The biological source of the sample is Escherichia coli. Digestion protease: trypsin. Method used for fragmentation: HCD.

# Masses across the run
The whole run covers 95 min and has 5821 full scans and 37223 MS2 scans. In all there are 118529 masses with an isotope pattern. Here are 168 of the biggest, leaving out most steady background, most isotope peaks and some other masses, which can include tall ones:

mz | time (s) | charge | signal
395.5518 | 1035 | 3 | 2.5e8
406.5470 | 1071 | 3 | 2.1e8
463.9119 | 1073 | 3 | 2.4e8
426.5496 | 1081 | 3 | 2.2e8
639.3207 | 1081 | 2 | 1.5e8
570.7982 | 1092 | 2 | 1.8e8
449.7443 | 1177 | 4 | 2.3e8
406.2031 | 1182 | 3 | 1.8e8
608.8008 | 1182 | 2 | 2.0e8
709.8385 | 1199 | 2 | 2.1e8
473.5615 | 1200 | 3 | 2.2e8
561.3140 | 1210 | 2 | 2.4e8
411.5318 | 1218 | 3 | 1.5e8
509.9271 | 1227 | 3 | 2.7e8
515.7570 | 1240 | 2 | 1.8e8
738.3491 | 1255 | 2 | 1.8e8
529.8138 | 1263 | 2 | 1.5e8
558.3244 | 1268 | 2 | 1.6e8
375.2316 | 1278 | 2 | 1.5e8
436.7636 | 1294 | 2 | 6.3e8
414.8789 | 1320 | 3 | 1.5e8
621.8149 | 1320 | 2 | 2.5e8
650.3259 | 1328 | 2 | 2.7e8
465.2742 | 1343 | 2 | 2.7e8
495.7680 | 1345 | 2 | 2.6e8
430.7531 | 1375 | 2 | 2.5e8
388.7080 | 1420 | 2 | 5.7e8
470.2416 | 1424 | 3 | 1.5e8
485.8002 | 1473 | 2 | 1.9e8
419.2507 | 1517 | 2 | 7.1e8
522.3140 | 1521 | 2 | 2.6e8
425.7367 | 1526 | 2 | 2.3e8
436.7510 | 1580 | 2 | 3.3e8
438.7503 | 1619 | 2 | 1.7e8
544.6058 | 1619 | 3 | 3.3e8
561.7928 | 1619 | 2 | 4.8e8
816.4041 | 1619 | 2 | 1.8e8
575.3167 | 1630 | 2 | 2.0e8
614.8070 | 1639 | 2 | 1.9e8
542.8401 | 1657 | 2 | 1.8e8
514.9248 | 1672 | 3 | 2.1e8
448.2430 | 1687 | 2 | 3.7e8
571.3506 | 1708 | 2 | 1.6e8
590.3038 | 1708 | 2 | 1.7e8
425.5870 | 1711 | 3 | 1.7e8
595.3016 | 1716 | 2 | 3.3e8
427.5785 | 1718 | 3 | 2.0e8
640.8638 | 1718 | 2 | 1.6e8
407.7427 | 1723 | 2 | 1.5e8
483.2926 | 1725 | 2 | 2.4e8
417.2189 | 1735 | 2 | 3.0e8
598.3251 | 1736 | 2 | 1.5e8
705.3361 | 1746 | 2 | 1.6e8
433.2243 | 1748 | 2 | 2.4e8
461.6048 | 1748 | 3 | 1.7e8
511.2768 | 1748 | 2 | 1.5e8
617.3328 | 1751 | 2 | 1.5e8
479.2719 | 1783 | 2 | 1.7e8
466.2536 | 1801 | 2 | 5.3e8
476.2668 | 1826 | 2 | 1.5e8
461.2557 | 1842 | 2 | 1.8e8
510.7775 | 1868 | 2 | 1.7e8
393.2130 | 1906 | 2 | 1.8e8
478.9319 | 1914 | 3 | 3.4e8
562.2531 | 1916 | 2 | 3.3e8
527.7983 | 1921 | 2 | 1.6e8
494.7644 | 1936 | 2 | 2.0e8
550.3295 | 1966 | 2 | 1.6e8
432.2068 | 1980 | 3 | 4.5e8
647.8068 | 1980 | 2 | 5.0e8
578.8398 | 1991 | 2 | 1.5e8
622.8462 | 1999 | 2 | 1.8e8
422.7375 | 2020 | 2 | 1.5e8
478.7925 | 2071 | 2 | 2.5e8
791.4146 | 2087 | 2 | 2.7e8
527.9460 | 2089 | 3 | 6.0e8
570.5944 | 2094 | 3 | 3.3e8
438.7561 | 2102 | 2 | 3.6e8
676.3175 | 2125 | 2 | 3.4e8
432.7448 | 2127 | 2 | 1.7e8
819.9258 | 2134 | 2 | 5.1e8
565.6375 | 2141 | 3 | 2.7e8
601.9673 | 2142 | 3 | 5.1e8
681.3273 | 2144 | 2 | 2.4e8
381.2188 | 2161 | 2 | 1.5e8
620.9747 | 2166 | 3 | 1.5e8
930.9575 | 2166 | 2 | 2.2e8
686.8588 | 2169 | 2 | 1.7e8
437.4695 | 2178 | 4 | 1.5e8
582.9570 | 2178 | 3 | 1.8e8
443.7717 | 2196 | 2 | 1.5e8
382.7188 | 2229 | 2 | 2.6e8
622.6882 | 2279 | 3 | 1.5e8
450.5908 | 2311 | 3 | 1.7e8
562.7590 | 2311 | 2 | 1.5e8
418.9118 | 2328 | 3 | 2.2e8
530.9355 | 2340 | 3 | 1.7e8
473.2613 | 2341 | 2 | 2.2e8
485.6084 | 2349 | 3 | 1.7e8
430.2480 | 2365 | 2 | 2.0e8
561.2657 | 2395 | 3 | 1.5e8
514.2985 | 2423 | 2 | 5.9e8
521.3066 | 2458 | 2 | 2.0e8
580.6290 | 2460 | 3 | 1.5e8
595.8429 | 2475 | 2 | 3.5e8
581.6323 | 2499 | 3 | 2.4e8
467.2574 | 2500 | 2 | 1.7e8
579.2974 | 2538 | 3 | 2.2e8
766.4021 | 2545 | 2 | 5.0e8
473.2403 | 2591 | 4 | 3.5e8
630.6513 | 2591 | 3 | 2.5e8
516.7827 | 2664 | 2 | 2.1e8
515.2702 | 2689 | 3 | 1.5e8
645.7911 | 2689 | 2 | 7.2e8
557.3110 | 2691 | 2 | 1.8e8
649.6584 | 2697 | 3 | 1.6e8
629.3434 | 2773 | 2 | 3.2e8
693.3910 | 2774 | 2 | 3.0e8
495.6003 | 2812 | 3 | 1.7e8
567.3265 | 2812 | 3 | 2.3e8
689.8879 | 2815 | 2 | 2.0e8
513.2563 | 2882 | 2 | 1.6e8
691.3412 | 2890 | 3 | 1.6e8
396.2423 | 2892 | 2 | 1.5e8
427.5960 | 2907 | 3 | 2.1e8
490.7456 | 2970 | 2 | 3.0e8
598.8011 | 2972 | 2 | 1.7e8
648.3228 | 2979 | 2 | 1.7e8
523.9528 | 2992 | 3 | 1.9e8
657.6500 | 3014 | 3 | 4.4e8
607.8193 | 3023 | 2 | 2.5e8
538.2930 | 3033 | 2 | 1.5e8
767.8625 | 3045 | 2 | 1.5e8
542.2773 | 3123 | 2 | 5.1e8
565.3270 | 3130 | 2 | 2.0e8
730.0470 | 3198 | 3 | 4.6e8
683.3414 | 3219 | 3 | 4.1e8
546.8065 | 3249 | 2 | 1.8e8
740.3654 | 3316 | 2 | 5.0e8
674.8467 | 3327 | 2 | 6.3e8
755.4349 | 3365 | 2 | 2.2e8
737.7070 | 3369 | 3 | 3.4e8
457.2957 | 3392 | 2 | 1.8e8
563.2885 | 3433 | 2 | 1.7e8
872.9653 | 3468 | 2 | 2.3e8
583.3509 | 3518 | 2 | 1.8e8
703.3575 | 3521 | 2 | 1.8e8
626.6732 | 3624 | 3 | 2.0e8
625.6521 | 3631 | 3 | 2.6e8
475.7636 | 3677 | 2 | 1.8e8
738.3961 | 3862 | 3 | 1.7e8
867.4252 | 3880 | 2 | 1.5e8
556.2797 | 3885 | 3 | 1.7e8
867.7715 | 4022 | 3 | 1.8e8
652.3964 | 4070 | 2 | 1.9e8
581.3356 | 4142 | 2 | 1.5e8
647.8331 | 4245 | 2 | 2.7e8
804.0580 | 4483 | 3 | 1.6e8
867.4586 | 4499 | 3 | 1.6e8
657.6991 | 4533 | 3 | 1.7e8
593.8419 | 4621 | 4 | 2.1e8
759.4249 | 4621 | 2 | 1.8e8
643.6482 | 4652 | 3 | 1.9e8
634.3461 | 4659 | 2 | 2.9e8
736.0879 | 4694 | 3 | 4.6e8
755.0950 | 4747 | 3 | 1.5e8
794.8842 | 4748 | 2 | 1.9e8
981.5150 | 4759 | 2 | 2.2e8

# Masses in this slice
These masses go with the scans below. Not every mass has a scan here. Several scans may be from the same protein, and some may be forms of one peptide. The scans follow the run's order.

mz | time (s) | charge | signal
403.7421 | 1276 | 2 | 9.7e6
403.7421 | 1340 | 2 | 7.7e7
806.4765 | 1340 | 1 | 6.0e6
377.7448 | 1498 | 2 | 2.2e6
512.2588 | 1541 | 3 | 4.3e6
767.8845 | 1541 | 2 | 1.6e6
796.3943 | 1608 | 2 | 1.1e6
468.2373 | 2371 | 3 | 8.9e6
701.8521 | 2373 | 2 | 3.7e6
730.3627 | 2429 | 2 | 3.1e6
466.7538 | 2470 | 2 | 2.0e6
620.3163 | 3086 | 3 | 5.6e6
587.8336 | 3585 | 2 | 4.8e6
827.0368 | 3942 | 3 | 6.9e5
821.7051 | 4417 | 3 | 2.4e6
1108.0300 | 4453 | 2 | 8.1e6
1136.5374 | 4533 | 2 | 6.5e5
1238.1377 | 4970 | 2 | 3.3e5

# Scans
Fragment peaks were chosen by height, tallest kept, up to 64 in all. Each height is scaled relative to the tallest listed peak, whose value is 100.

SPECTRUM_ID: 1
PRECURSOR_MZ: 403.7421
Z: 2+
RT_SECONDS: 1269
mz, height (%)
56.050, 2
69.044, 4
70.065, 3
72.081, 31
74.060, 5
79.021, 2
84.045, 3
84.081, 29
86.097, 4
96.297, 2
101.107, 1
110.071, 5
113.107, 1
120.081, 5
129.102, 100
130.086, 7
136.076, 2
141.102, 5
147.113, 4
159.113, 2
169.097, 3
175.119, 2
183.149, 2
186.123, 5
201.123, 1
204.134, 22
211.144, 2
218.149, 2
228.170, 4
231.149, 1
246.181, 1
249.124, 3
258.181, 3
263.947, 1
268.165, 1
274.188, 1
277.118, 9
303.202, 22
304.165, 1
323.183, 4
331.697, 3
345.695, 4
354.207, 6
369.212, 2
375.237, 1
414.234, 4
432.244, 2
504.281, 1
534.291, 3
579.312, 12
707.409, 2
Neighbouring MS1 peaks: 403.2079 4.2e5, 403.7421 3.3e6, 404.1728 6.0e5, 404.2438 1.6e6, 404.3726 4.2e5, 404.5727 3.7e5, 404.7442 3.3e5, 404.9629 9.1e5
Annotation:
- 147.11: y1
- 246.18: y2
- 303.20: y3
- 432.24: y4
- 375.24: b3
- 504.28: b4
- 129.10: y1-18
- 130.09: y1-17
- 228.17: y2-18
- 414.23: y4-18
- 101.11: a1
- 72.08: Imm-V
- 84.05: Imm-E-18
- 84.08: Imm-K-17
- 120.08: Imm-F
Leading candidate: KFVEGVK
Est. probability: 0.65
Alternatives: KVFEGVK, 0.30

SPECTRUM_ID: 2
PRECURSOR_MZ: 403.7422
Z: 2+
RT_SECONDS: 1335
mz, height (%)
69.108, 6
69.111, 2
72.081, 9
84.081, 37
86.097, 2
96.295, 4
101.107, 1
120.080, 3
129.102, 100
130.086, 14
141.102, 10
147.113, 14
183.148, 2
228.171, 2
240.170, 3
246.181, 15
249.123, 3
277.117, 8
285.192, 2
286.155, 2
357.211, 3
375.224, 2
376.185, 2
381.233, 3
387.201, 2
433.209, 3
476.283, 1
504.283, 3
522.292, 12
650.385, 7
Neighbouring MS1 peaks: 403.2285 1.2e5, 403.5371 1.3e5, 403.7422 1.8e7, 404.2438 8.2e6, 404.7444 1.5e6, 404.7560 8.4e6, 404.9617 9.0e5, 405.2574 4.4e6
Annotation:
- 147.11: y1
- 246.18: y2
- 504.28: b4
- 129.10: y1-18
- 130.09: y1-17
- 228.17: y2-18
- 285.19: y3-18
- 101.11: a1
- 476.28: a4
- 376.19: internal FVE
- 433.21: internal FVEG
- 72.08: Imm-V
- 84.08: Imm-K-17
- 120.08: Imm-F
Leading candidate: KFVEGVK
Est. probability: 0.90

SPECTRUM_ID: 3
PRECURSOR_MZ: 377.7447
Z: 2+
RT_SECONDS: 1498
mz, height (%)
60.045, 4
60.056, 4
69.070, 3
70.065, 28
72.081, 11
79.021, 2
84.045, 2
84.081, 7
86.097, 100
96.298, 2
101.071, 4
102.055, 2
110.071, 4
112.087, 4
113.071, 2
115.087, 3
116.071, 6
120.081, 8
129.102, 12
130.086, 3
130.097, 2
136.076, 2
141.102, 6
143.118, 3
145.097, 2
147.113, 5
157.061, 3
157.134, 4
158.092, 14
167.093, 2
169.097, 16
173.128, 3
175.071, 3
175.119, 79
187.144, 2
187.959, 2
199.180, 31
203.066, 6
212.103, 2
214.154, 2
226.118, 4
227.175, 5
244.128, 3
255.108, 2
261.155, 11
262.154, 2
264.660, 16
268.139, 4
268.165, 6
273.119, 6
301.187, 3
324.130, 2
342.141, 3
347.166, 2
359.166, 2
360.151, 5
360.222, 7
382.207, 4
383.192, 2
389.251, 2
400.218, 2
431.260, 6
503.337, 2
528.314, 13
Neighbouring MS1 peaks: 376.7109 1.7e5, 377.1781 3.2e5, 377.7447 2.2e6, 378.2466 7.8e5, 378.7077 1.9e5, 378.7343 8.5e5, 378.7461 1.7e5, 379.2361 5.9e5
Annotation:
- 147.11: y1
- 261.16: y2
- 360.22: y3
- 431.26: y4
- 528.31: y5
- 264.66: y5^2
- 227.18: b2
- 129.10: y1-18
- 130.09: y1-17
- 244.13: y2-17
- 199.18: a2
- 141.10: internal PA-28
- 169.10: internal PA
- 268.17: internal PAV
- 382.21: internal PAVN
- 70.07: Imm-P
- 72.08: Imm-V
- 84.08: Imm-K-17
- 86.10: Imm-L/I
Leading candidate: ILPAVNK
Est. probability: 0.99

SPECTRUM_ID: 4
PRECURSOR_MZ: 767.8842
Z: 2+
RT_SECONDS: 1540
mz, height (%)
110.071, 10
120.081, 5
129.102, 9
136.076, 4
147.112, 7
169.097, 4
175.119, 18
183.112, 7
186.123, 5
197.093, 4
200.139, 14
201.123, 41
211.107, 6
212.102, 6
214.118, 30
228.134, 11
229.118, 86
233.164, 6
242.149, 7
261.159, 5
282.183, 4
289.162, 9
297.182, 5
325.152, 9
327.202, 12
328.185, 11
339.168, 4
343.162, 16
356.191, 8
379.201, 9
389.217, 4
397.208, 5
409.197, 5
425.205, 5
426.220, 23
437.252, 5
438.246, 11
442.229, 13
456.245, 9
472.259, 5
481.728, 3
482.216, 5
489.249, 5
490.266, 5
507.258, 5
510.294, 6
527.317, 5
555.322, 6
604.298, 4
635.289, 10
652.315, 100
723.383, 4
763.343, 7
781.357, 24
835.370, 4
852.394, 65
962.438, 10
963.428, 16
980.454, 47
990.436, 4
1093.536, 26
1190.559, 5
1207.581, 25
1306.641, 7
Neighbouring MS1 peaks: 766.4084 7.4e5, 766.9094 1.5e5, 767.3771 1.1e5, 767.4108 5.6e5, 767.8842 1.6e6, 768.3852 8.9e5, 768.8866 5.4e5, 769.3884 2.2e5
Annotation:
- 175.12: y1
- 289.16: y2
- 426.22: y3
- 652.32: y5
- 781.36: y6
- 852.39: y7
- 980.45: y8
- 1093.54: y9
- 1207.58: y10
- 604.30: y10^2
- 1306.64: y11
- 229.12: b2
- 328.19: b3
- 442.23: b4
- 409.20: y3-17
- 635.29: y5-17
- 763.34: y6-18
- 835.37: y7-17
- 962.44: y8-18
- 963.43: y8-17
- 481.73: y8-18^2
- 482.22: y8-17^2
- 1190.56: y10-17
- 211.11: b2-18
- 425.21: b4-17
- 201.12: a2
- 186.12: internal VN-28
- 200.14: internal NL-28
- 214.12: internal VN
- 228.13: internal NL
- 242.15: internal LQ
- 325.15: internal EVN-18
- 327.20: internal VNL
- 343.16: internal EVN
- 356.19: internal NLQ
- 456.25: internal EVNL
- 110.07: Imm-H
Leading candidate: VEVNLQAEPEHNR
Est. probability: 0.99

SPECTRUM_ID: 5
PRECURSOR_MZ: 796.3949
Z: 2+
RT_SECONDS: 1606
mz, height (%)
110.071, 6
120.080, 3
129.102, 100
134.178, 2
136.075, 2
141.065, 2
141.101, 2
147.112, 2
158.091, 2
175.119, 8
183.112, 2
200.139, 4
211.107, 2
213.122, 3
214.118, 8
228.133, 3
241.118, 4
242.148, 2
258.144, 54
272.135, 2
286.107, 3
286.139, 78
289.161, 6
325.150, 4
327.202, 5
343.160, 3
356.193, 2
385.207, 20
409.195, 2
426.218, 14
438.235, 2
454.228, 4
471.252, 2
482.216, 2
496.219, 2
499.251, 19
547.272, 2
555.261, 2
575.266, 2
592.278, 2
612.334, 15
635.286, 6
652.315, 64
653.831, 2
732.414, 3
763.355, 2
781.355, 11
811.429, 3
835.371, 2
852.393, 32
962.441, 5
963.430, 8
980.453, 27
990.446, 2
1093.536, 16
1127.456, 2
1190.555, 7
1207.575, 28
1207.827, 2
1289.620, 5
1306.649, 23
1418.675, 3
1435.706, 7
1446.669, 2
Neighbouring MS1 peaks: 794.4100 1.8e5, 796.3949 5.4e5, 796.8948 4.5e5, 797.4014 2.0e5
Against scan 4, the neutral mass is about 57.02 Da heavier. The peaks in common include scan 4's y3, y5, y6, y7, y8, y9, y10 and y11. Shifted by that mass: scan 4's b2 to 286.14, b3 to 385.21, b4 to 499.25.
Annotation:
- 175.12: y1
- 289.16: y2
- 426.22: y3
- 555.26: y4
- 652.32: y5
- 781.36: y6
- 852.39: y7
- 980.45: y8
- 1093.54: y9
- 547.27: y9^2
- 1207.58: y10
- 1306.65: y11
- 653.83: y11^2
- 286.14: b2
- 385.21: b3
- 499.25: b4
- 612.33: b5
- 811.43: b7
- 158.09: y1-17
- 272.14: y2-17
- 409.20: y3-17
- 635.29: y5-17
- 835.37: y7-17
- 962.44: y8-18
- 963.43: y8-17
- 1190.56: y10-17
- 1289.62: y11-17
- 1418.68: y12-17
- 129.10: a1
- 258.14: a2
- 471.25: a4
- 200.14: internal NL-28
- 214.12: internal VN
- 228.13: internal NL
- 242.15: internal LQ
- 325.15: internal EVN-18
- 327.20: internal VNL
- 343.16: internal EVN
- 356.19: internal NLQ
- 110.07: Imm-H
Leading candidate: (cam)-VEVNLQAEPEHNR
Est. probability: 0.75
Alternatives: none of these, 0.25

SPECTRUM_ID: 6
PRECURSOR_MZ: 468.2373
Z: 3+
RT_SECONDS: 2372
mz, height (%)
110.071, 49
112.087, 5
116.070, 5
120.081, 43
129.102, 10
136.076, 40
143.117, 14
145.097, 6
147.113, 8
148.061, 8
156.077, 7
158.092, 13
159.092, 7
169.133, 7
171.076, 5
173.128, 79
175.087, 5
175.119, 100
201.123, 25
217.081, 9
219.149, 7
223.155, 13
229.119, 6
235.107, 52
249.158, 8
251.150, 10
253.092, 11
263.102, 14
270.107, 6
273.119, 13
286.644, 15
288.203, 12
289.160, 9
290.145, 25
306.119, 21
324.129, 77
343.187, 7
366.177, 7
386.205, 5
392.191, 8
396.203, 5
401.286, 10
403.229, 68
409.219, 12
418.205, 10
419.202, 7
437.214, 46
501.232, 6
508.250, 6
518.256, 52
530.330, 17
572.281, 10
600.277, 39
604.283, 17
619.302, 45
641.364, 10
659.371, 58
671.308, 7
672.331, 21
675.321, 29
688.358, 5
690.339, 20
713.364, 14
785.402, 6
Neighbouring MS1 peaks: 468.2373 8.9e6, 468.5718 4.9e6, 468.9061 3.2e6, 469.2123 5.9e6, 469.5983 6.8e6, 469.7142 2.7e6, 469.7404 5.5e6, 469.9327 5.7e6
Annotation:
- 175.12: y1
- 290.15: y2
- 403.23: y3
- 518.26: y4
- 619.30: y5
- 690.34: y6
- 324.13: b3
- 437.21: b4
- 600.28: b5
- 713.36: b6
- 158.09: y1-17
- 273.12: y2-17
- 386.21: y3-17
- 501.23: y4-17
- 672.33: y6-18
- 306.12: b3-18
- 419.20: b4-18
- 409.22: a4
- 572.28: a5
- 201.12: internal DL-28
- 217.08: internal TD
- 223.16: internal HI-28
- 229.12: internal DL
- 251.15: internal HI
- 253.09: internal DH
- 366.18: internal DHI
- 110.07: Imm-H
- 112.09: Imm-R-17
- 136.08: Imm-Y
Leading candidate: ADHIYLATDLDR
Est. probability: 0.99

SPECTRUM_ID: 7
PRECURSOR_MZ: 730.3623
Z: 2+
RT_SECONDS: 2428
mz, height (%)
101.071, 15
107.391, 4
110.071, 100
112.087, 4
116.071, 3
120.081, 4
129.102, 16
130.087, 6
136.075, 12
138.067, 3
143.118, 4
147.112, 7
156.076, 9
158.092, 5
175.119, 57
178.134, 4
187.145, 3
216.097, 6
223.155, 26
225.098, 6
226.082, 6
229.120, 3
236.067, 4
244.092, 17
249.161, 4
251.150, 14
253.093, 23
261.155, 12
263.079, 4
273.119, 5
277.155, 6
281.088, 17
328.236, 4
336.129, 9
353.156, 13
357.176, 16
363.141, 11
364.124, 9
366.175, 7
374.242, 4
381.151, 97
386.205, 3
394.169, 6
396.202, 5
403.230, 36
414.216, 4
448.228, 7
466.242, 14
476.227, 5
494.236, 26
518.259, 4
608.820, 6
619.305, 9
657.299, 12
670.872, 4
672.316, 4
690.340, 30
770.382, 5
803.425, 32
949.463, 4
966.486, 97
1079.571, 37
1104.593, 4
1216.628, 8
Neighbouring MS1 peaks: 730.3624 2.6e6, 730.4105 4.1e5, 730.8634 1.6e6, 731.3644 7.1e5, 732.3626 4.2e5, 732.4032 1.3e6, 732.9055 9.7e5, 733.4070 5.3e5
Compared with scan 6, the neutral mass is about 57.02 Da heavier. Recurring here: scan 6's y1, y3, y4, y5 and y6. Moved by the same mass: that scan's b3 to 381.15, b4 to 494.24, b5 to 657.30, b6 to 770.38.
Annotation:
- 175.12: y1
- 403.23: y3
- 518.26: y4
- 619.31: y5
- 690.34: y6
- 803.43: y7
- 966.49: y8
- 1079.57: y9
- 1216.63: y10
- 608.82: y10^2
- 244.09: b2
- 381.15: b3
- 494.24: b4
- 657.30: b5
- 770.38: b6
- 158.09: y1-17
- 273.12: y2-17
- 386.21: y3-17
- 949.46: y8-17
- 226.08: b2-18
- 363.14: b3-18
- 476.23: b4-18
- 101.07: a1
- 216.10: a2
- 353.16: a3
- 466.24: a4
- 223.16: internal HI-28
- 225.10: internal DH-28
- 229.12: internal DL
- 249.16: internal IY-28
- 251.15: internal HI
- 253.09: internal DH
- 277.16: internal IY
- 366.18: internal DHI
- 414.22: internal HIY
- 110.07: Imm-H
- 112.09: Imm-R-17
- 136.08: Imm-Y
Leading candidate: (cam)-ADHIYLATDLDR
Est. probability: 0.70
Alternatives: none of these, 0.30

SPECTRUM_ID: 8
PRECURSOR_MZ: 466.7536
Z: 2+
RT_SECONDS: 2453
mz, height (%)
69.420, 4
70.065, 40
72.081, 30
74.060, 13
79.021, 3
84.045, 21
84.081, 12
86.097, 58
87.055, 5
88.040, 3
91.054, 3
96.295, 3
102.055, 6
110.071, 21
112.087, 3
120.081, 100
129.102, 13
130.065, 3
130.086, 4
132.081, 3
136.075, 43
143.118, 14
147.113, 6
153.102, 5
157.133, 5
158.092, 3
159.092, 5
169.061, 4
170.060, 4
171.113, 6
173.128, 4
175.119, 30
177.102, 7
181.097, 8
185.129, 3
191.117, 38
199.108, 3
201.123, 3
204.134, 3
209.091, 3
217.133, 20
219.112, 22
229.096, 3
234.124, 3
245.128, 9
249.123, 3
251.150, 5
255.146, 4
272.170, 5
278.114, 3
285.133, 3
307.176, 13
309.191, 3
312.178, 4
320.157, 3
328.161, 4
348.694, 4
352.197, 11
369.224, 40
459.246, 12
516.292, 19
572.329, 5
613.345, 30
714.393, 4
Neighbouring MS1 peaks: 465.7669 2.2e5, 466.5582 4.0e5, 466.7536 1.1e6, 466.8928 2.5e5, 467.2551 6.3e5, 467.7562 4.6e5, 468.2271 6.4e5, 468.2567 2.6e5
Annotation:
- 175.12: y1
- 272.17: y2
- 369.22: y3
- 516.29: y4
- 613.35: y5
- 307.18: y5^2
- 714.39: y6
- 219.11: b2
- 320.16: b3
- 158.09: y1-17
- 255.15: y2-17
- 352.20: y3-17
- 348.69: y6-18^2
- 191.12: a2
- 171.11: internal TP-28
- 181.10: internal TP-18
- 199.11: internal TP
- 217.13: internal PF-28
- 245.13: internal PF
- 249.12: internal FT
- 70.07: Imm-P
- 74.06: Imm-T
- 112.09: Imm-R-17
- 120.08: Imm-F
Leading candidate: AFTPFPPR
Est. probability: 0.99

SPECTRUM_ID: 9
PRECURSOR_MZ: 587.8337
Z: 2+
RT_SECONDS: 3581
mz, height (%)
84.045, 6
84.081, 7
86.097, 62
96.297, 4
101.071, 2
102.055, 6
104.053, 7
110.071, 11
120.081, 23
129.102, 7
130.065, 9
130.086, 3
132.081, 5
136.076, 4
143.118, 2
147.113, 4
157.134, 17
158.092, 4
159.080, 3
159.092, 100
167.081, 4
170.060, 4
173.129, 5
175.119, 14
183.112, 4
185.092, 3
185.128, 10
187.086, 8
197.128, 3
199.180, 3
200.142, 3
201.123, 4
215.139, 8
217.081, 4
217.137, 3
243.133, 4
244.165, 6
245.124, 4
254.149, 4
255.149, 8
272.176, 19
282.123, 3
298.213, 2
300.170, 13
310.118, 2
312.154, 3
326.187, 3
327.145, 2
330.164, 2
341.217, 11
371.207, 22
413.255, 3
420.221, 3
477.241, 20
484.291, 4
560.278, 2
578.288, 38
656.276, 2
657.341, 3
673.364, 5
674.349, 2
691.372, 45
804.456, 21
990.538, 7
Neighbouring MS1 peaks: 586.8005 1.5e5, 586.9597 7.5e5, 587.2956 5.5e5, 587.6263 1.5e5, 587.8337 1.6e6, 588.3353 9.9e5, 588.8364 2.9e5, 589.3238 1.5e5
Annotation:
- 175.12: y1
- 420.22: y4
- 477.24: y5
- 578.29: y6
- 691.37: y7
- 804.46: y8
- 990.54: y9
- 185.13: b2
- 371.21: b3
- 484.29: b4
- 158.09: y1-17
- 245.12: y2-17
- 560.28: y6-18
- 673.36: y7-18
- 674.35: y7-17
- 157.13: a2
- 197.13: internal LT-18
- 215.14: internal LT
- 272.18: internal LW-28
- 300.17: internal LW
- 413.26: internal LWL
- 86.10: Imm-L/I
- 159.09: Imm-W
Leading candidate: ALWLLTGSASR
Est. probability: 0.99

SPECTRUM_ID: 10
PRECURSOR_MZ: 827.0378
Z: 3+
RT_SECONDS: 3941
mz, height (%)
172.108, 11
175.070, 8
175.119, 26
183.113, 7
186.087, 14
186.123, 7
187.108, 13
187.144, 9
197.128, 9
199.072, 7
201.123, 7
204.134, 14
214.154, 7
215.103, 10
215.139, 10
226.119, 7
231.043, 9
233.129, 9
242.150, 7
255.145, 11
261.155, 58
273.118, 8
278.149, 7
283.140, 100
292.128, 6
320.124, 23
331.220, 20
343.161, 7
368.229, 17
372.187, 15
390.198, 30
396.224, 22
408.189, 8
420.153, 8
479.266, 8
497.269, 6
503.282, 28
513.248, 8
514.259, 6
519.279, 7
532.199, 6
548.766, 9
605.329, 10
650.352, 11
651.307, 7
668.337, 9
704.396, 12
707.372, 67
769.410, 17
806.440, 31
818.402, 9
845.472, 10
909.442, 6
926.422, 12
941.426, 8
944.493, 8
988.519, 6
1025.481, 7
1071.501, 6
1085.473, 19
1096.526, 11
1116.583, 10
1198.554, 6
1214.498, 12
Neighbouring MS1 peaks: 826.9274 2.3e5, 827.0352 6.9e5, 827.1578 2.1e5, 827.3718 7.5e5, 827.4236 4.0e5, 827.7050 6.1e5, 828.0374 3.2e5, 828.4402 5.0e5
Annotation:
- 204.13: y2
- 261.16: y3
- 390.20: y4
- 503.28: y5
- 650.35: y6
- 707.37: y7
- 806.44: y8
- 175.07: b2
- 186.12: y2-18
- 187.11: y2-17
- 372.19: y4-18
- 320.12: b3-18
- 273.12: internal TGN
- 283.14: internal PGQ
- 396.22: internal PGQI
- 420.15: internal TGNM(ox)
- 497.27: internal PGQIT
Leading candidate: SSYPGQITGNM(ox)IC(gsh)VGFLEGGK
Est. probability: 0.80
Alternatives: none of these, 0.20

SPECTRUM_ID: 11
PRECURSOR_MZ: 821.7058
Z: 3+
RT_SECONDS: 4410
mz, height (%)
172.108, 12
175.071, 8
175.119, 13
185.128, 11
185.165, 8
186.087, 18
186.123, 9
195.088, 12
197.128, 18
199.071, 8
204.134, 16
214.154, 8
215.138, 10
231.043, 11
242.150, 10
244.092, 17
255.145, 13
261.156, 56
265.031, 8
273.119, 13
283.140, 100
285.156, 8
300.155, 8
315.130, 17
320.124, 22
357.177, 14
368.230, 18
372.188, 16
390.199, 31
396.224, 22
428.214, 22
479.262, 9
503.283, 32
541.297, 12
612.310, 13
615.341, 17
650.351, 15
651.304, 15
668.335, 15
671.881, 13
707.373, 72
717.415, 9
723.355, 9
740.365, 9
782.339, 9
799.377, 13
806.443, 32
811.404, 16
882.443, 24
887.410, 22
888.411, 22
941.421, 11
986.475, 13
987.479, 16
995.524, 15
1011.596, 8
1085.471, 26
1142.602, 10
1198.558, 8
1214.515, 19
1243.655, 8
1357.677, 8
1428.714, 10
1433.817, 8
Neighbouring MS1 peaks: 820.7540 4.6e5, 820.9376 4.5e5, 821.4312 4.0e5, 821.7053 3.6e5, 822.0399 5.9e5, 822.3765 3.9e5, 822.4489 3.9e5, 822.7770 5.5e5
Annotation:
- 204.13: y2
- 261.16: y3
- 390.20: y4
- 503.28: y5
- 650.35: y6
- 707.37: y7
- 806.44: y8
- 1214.52: y9
- 175.07: b2
- 186.12: y2-18
- 372.19: y4-18
- 320.12: b3-18
- 244.09: internal EGG
- 273.12: internal TGN
- 283.14: internal PGQ
- 300.16: internal LEG
- 357.18: internal LEGG
- 396.22: internal PGQI
Leading candidate: SSYPGQITGNMIC(gsh)VGFLEGGK
Est. probability: 0.40
Alternatives: none of these, 0.60

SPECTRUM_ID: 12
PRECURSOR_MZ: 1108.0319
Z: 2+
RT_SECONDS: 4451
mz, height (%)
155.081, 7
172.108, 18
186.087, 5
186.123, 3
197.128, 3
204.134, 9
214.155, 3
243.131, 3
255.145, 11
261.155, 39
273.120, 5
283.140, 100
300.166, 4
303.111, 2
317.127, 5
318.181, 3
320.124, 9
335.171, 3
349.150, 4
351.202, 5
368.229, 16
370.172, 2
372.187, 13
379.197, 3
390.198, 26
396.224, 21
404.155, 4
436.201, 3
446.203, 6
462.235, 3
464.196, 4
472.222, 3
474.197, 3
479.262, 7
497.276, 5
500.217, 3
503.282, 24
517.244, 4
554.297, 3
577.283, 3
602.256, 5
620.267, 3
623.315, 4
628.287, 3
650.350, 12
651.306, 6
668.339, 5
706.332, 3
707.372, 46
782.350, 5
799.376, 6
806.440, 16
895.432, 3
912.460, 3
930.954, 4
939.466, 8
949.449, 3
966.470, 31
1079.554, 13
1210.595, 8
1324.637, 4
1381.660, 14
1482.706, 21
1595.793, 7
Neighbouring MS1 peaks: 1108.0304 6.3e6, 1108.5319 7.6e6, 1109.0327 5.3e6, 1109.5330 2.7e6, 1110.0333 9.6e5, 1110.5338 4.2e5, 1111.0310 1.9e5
Annotation:
- 204.13: y2
- 261.16: y3
- 390.20: y4
- 503.28: y5
- 650.35: y6
- 707.37: y7
- 806.44: y8
- 966.47: y9
- 1079.55: y10
- 1210.60: y11
- 1324.64: y12
- 1381.66: y13
- 1482.71: y14
- 1595.79: y15
- 939.47: y18^2
- 620.27: b6
- 186.12: y2-18
- 372.19: y4-18
- 949.45: y9-17
- 930.95: y18-17^2
- 320.12: b3-18
- 474.20: b5-18
- 602.26: b6-18
- 155.08: internal PG
- 186.09: internal GQ
- 243.13: internal LE
- 273.12: internal TGN
- 283.14: internal PGQ
- 303.11: internal GNM
- 317.13: internal C(cam)VG
- 318.18: internal GFL
- 396.22: internal PGQI
- 446.20: internal YPGQ
- 464.20: internal C(cam)VGF
- 554.30: internal PGQITG
Leading candidate: SSYPGQITGNMIC(cam)VGFLEGGK
Est. probability: 0.99

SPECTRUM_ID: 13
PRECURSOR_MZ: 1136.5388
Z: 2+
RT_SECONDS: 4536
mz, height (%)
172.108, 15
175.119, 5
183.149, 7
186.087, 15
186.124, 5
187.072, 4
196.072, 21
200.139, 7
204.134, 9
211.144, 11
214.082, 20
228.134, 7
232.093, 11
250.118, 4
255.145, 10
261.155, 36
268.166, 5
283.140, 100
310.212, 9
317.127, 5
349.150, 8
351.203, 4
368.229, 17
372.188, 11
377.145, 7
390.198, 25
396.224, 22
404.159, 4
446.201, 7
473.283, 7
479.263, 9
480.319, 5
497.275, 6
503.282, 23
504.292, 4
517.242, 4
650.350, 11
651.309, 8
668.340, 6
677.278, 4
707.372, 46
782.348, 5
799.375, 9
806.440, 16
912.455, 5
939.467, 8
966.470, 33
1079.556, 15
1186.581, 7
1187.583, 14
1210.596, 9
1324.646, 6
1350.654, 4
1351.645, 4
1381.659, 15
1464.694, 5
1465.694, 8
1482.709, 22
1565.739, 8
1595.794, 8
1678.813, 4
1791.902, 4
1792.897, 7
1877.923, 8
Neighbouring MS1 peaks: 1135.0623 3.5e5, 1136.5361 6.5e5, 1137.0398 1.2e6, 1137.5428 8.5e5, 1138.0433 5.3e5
Against scan 12, the neutral mass is about 57.01 Da heavier. The peaks in common include scan 12's y9, y10, y11, y12, y13, y14, y15 and y18^2.
Annotation:
- 204.13: y2
- 261.16: y3
- 390.20: y4
- 503.28: y5
- 650.35: y6
- 707.37: y7
- 806.44: y8
- 966.47: y9
- 1079.56: y10
- 1210.60: y11
- 1324.65: y12
- 1381.66: y13
- 1482.71: y14
- 1595.79: y15
- 1877.92: y18
- 939.47: y18^2
- 232.09: b2
- 186.12: y2-18
- 372.19: y4-18
- 1464.69: y14-18
- 214.08: b2-18
- 377.15: b3-18
- 186.09: internal GQ
- 187.07: internal EG
- 283.14: internal PGQ
- 317.13: internal C(cam)VG
- 396.22: internal PGQI
- 404.16: internal TGNM
- 446.20: internal YPGQ
- 497.28: internal PGQIT
- 1465.69: y14-18 iso1
Leading candidate: (cam)-SSYPGQITGNMIC(cam)VGFLEGGK
Est. probability: 0.70
Alternatives: none of these, 0.30

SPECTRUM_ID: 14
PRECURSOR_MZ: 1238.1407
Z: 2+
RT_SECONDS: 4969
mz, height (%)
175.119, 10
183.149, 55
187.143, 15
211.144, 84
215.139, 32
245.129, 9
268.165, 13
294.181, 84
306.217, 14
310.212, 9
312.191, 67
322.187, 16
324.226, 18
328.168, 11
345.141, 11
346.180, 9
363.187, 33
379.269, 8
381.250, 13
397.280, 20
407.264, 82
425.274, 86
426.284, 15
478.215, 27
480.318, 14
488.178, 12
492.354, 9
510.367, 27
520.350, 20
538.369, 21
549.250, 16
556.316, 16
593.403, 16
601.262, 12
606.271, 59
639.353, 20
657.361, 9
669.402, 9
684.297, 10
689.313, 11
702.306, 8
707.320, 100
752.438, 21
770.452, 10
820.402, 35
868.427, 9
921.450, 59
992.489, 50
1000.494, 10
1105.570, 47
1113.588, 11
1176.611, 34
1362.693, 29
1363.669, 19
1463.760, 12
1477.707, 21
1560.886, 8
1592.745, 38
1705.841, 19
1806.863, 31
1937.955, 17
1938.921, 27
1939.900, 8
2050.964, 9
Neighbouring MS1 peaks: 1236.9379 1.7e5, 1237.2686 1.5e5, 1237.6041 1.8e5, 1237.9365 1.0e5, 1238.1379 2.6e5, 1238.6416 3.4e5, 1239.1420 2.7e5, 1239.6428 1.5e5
Annotation:
- 363.19: y3
- 478.22: y4
- 549.25: y5
- 606.27: y6
- 707.32: y7
- 820.40: y8
- 921.45: y9
- 992.49: y10
- 1105.57: y11
- 1176.61: y12
- 1362.69: y13
- 1477.71: y14
- 1592.75: y15
- 1705.84: y16
- 1806.86: y17
- 211.14: b2
- 324.23: b3
- 425.27: b4
- 538.37: b5
- 669.40: b6
- 770.45: b7
- 1113.59: b10
- 689.31: y7-18
- 306.22: b3-18
- 407.26: b4-18
- 520.35: b5-18
- 752.44: b7-18
- 183.15: a2
- 397.28: a4
- 510.37: a5
- 187.14: internal LT-28
- 215.14: internal LT
- 294.18: internal PLT-18
- 312.19: internal PLT
- 328.17: internal TLM-18
- 345.14: internal TGAD
- 346.18: internal TLM
- 488.18: internal DDWA
- 556.32: internal PLTLM
- 657.36: internal PLTLMT
Leading candidate: LPLTLMTLDDWALATITGADSEK
Est. probability: 0.99

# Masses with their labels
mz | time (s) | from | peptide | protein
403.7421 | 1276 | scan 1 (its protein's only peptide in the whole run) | KFVEGVK (uncertain) | Adhesin (Q8X6D7), if the peptide is right (rests on one peptide)
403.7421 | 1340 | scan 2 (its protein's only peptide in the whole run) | KFVEGVK | Adhesin (Q8X6D7) (rests on one peptide)
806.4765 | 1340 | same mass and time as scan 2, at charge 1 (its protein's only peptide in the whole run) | KFVEGVK | Adhesin (Q8X6D7) (rests on one peptide)
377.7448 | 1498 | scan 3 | ILPAVNK | topA
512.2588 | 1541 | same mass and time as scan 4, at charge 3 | VEVNLQAEPEHNR | moaC
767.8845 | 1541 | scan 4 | VEVNLQAEPEHNR | moaC
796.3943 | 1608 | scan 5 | (cam)-VEVNLQAEPEHNR (uncertain) | moaC, if the peptide is right
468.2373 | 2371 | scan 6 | ADHIYLATDLDR | topA
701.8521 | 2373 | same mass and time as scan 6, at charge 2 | ADHIYLATDLDR | topA
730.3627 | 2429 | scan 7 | (cam)-ADHIYLATDLDR (uncertain) | topA, if the peptide is right
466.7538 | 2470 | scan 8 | AFTPFPPR | ygfZ
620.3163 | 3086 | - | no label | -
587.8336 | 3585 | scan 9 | ALWLLTGSASR | a variant or close relative of ygfZ
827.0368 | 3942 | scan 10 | SSYPGQITGNM(ox)IC(gsh)VGFLEGGK (uncertain) | Trypsin (P00761) of Sus scrofa, a contaminant, if the peptide is right
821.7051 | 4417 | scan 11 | SSYPGQITGNMIC(gsh)VGFLEGGK (only a guess) | Trypsin (P00761) of Sus scrofa, a contaminant, if the peptide is right
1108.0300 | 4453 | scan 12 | SSYPGQITGNMIC(cam)VGFLEGGK | Trypsin (P00761) of Sus scrofa, a contaminant
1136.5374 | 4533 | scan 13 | (cam)-SSYPGQITGNMIC(cam)VGFLEGGK (uncertain) | Trypsin (P00761) of Sus scrofa, a contaminant, if the peptide is right
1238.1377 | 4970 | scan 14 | LPLTLMTLDDWALATITGADSEK | ygfZ

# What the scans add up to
- Scans 3 and 6: 2 peptides of DNA topoisomerase 1 (topA, P06612). These scans cover residues 103-114 and 449-455 of its 865 residues. Scan 7 may belong here too.
- Scans 8, 9 and 14: 3 peptides of tRNA-modifying protein YgfZ (ygfZ, P0ADE8) or of its close relatives.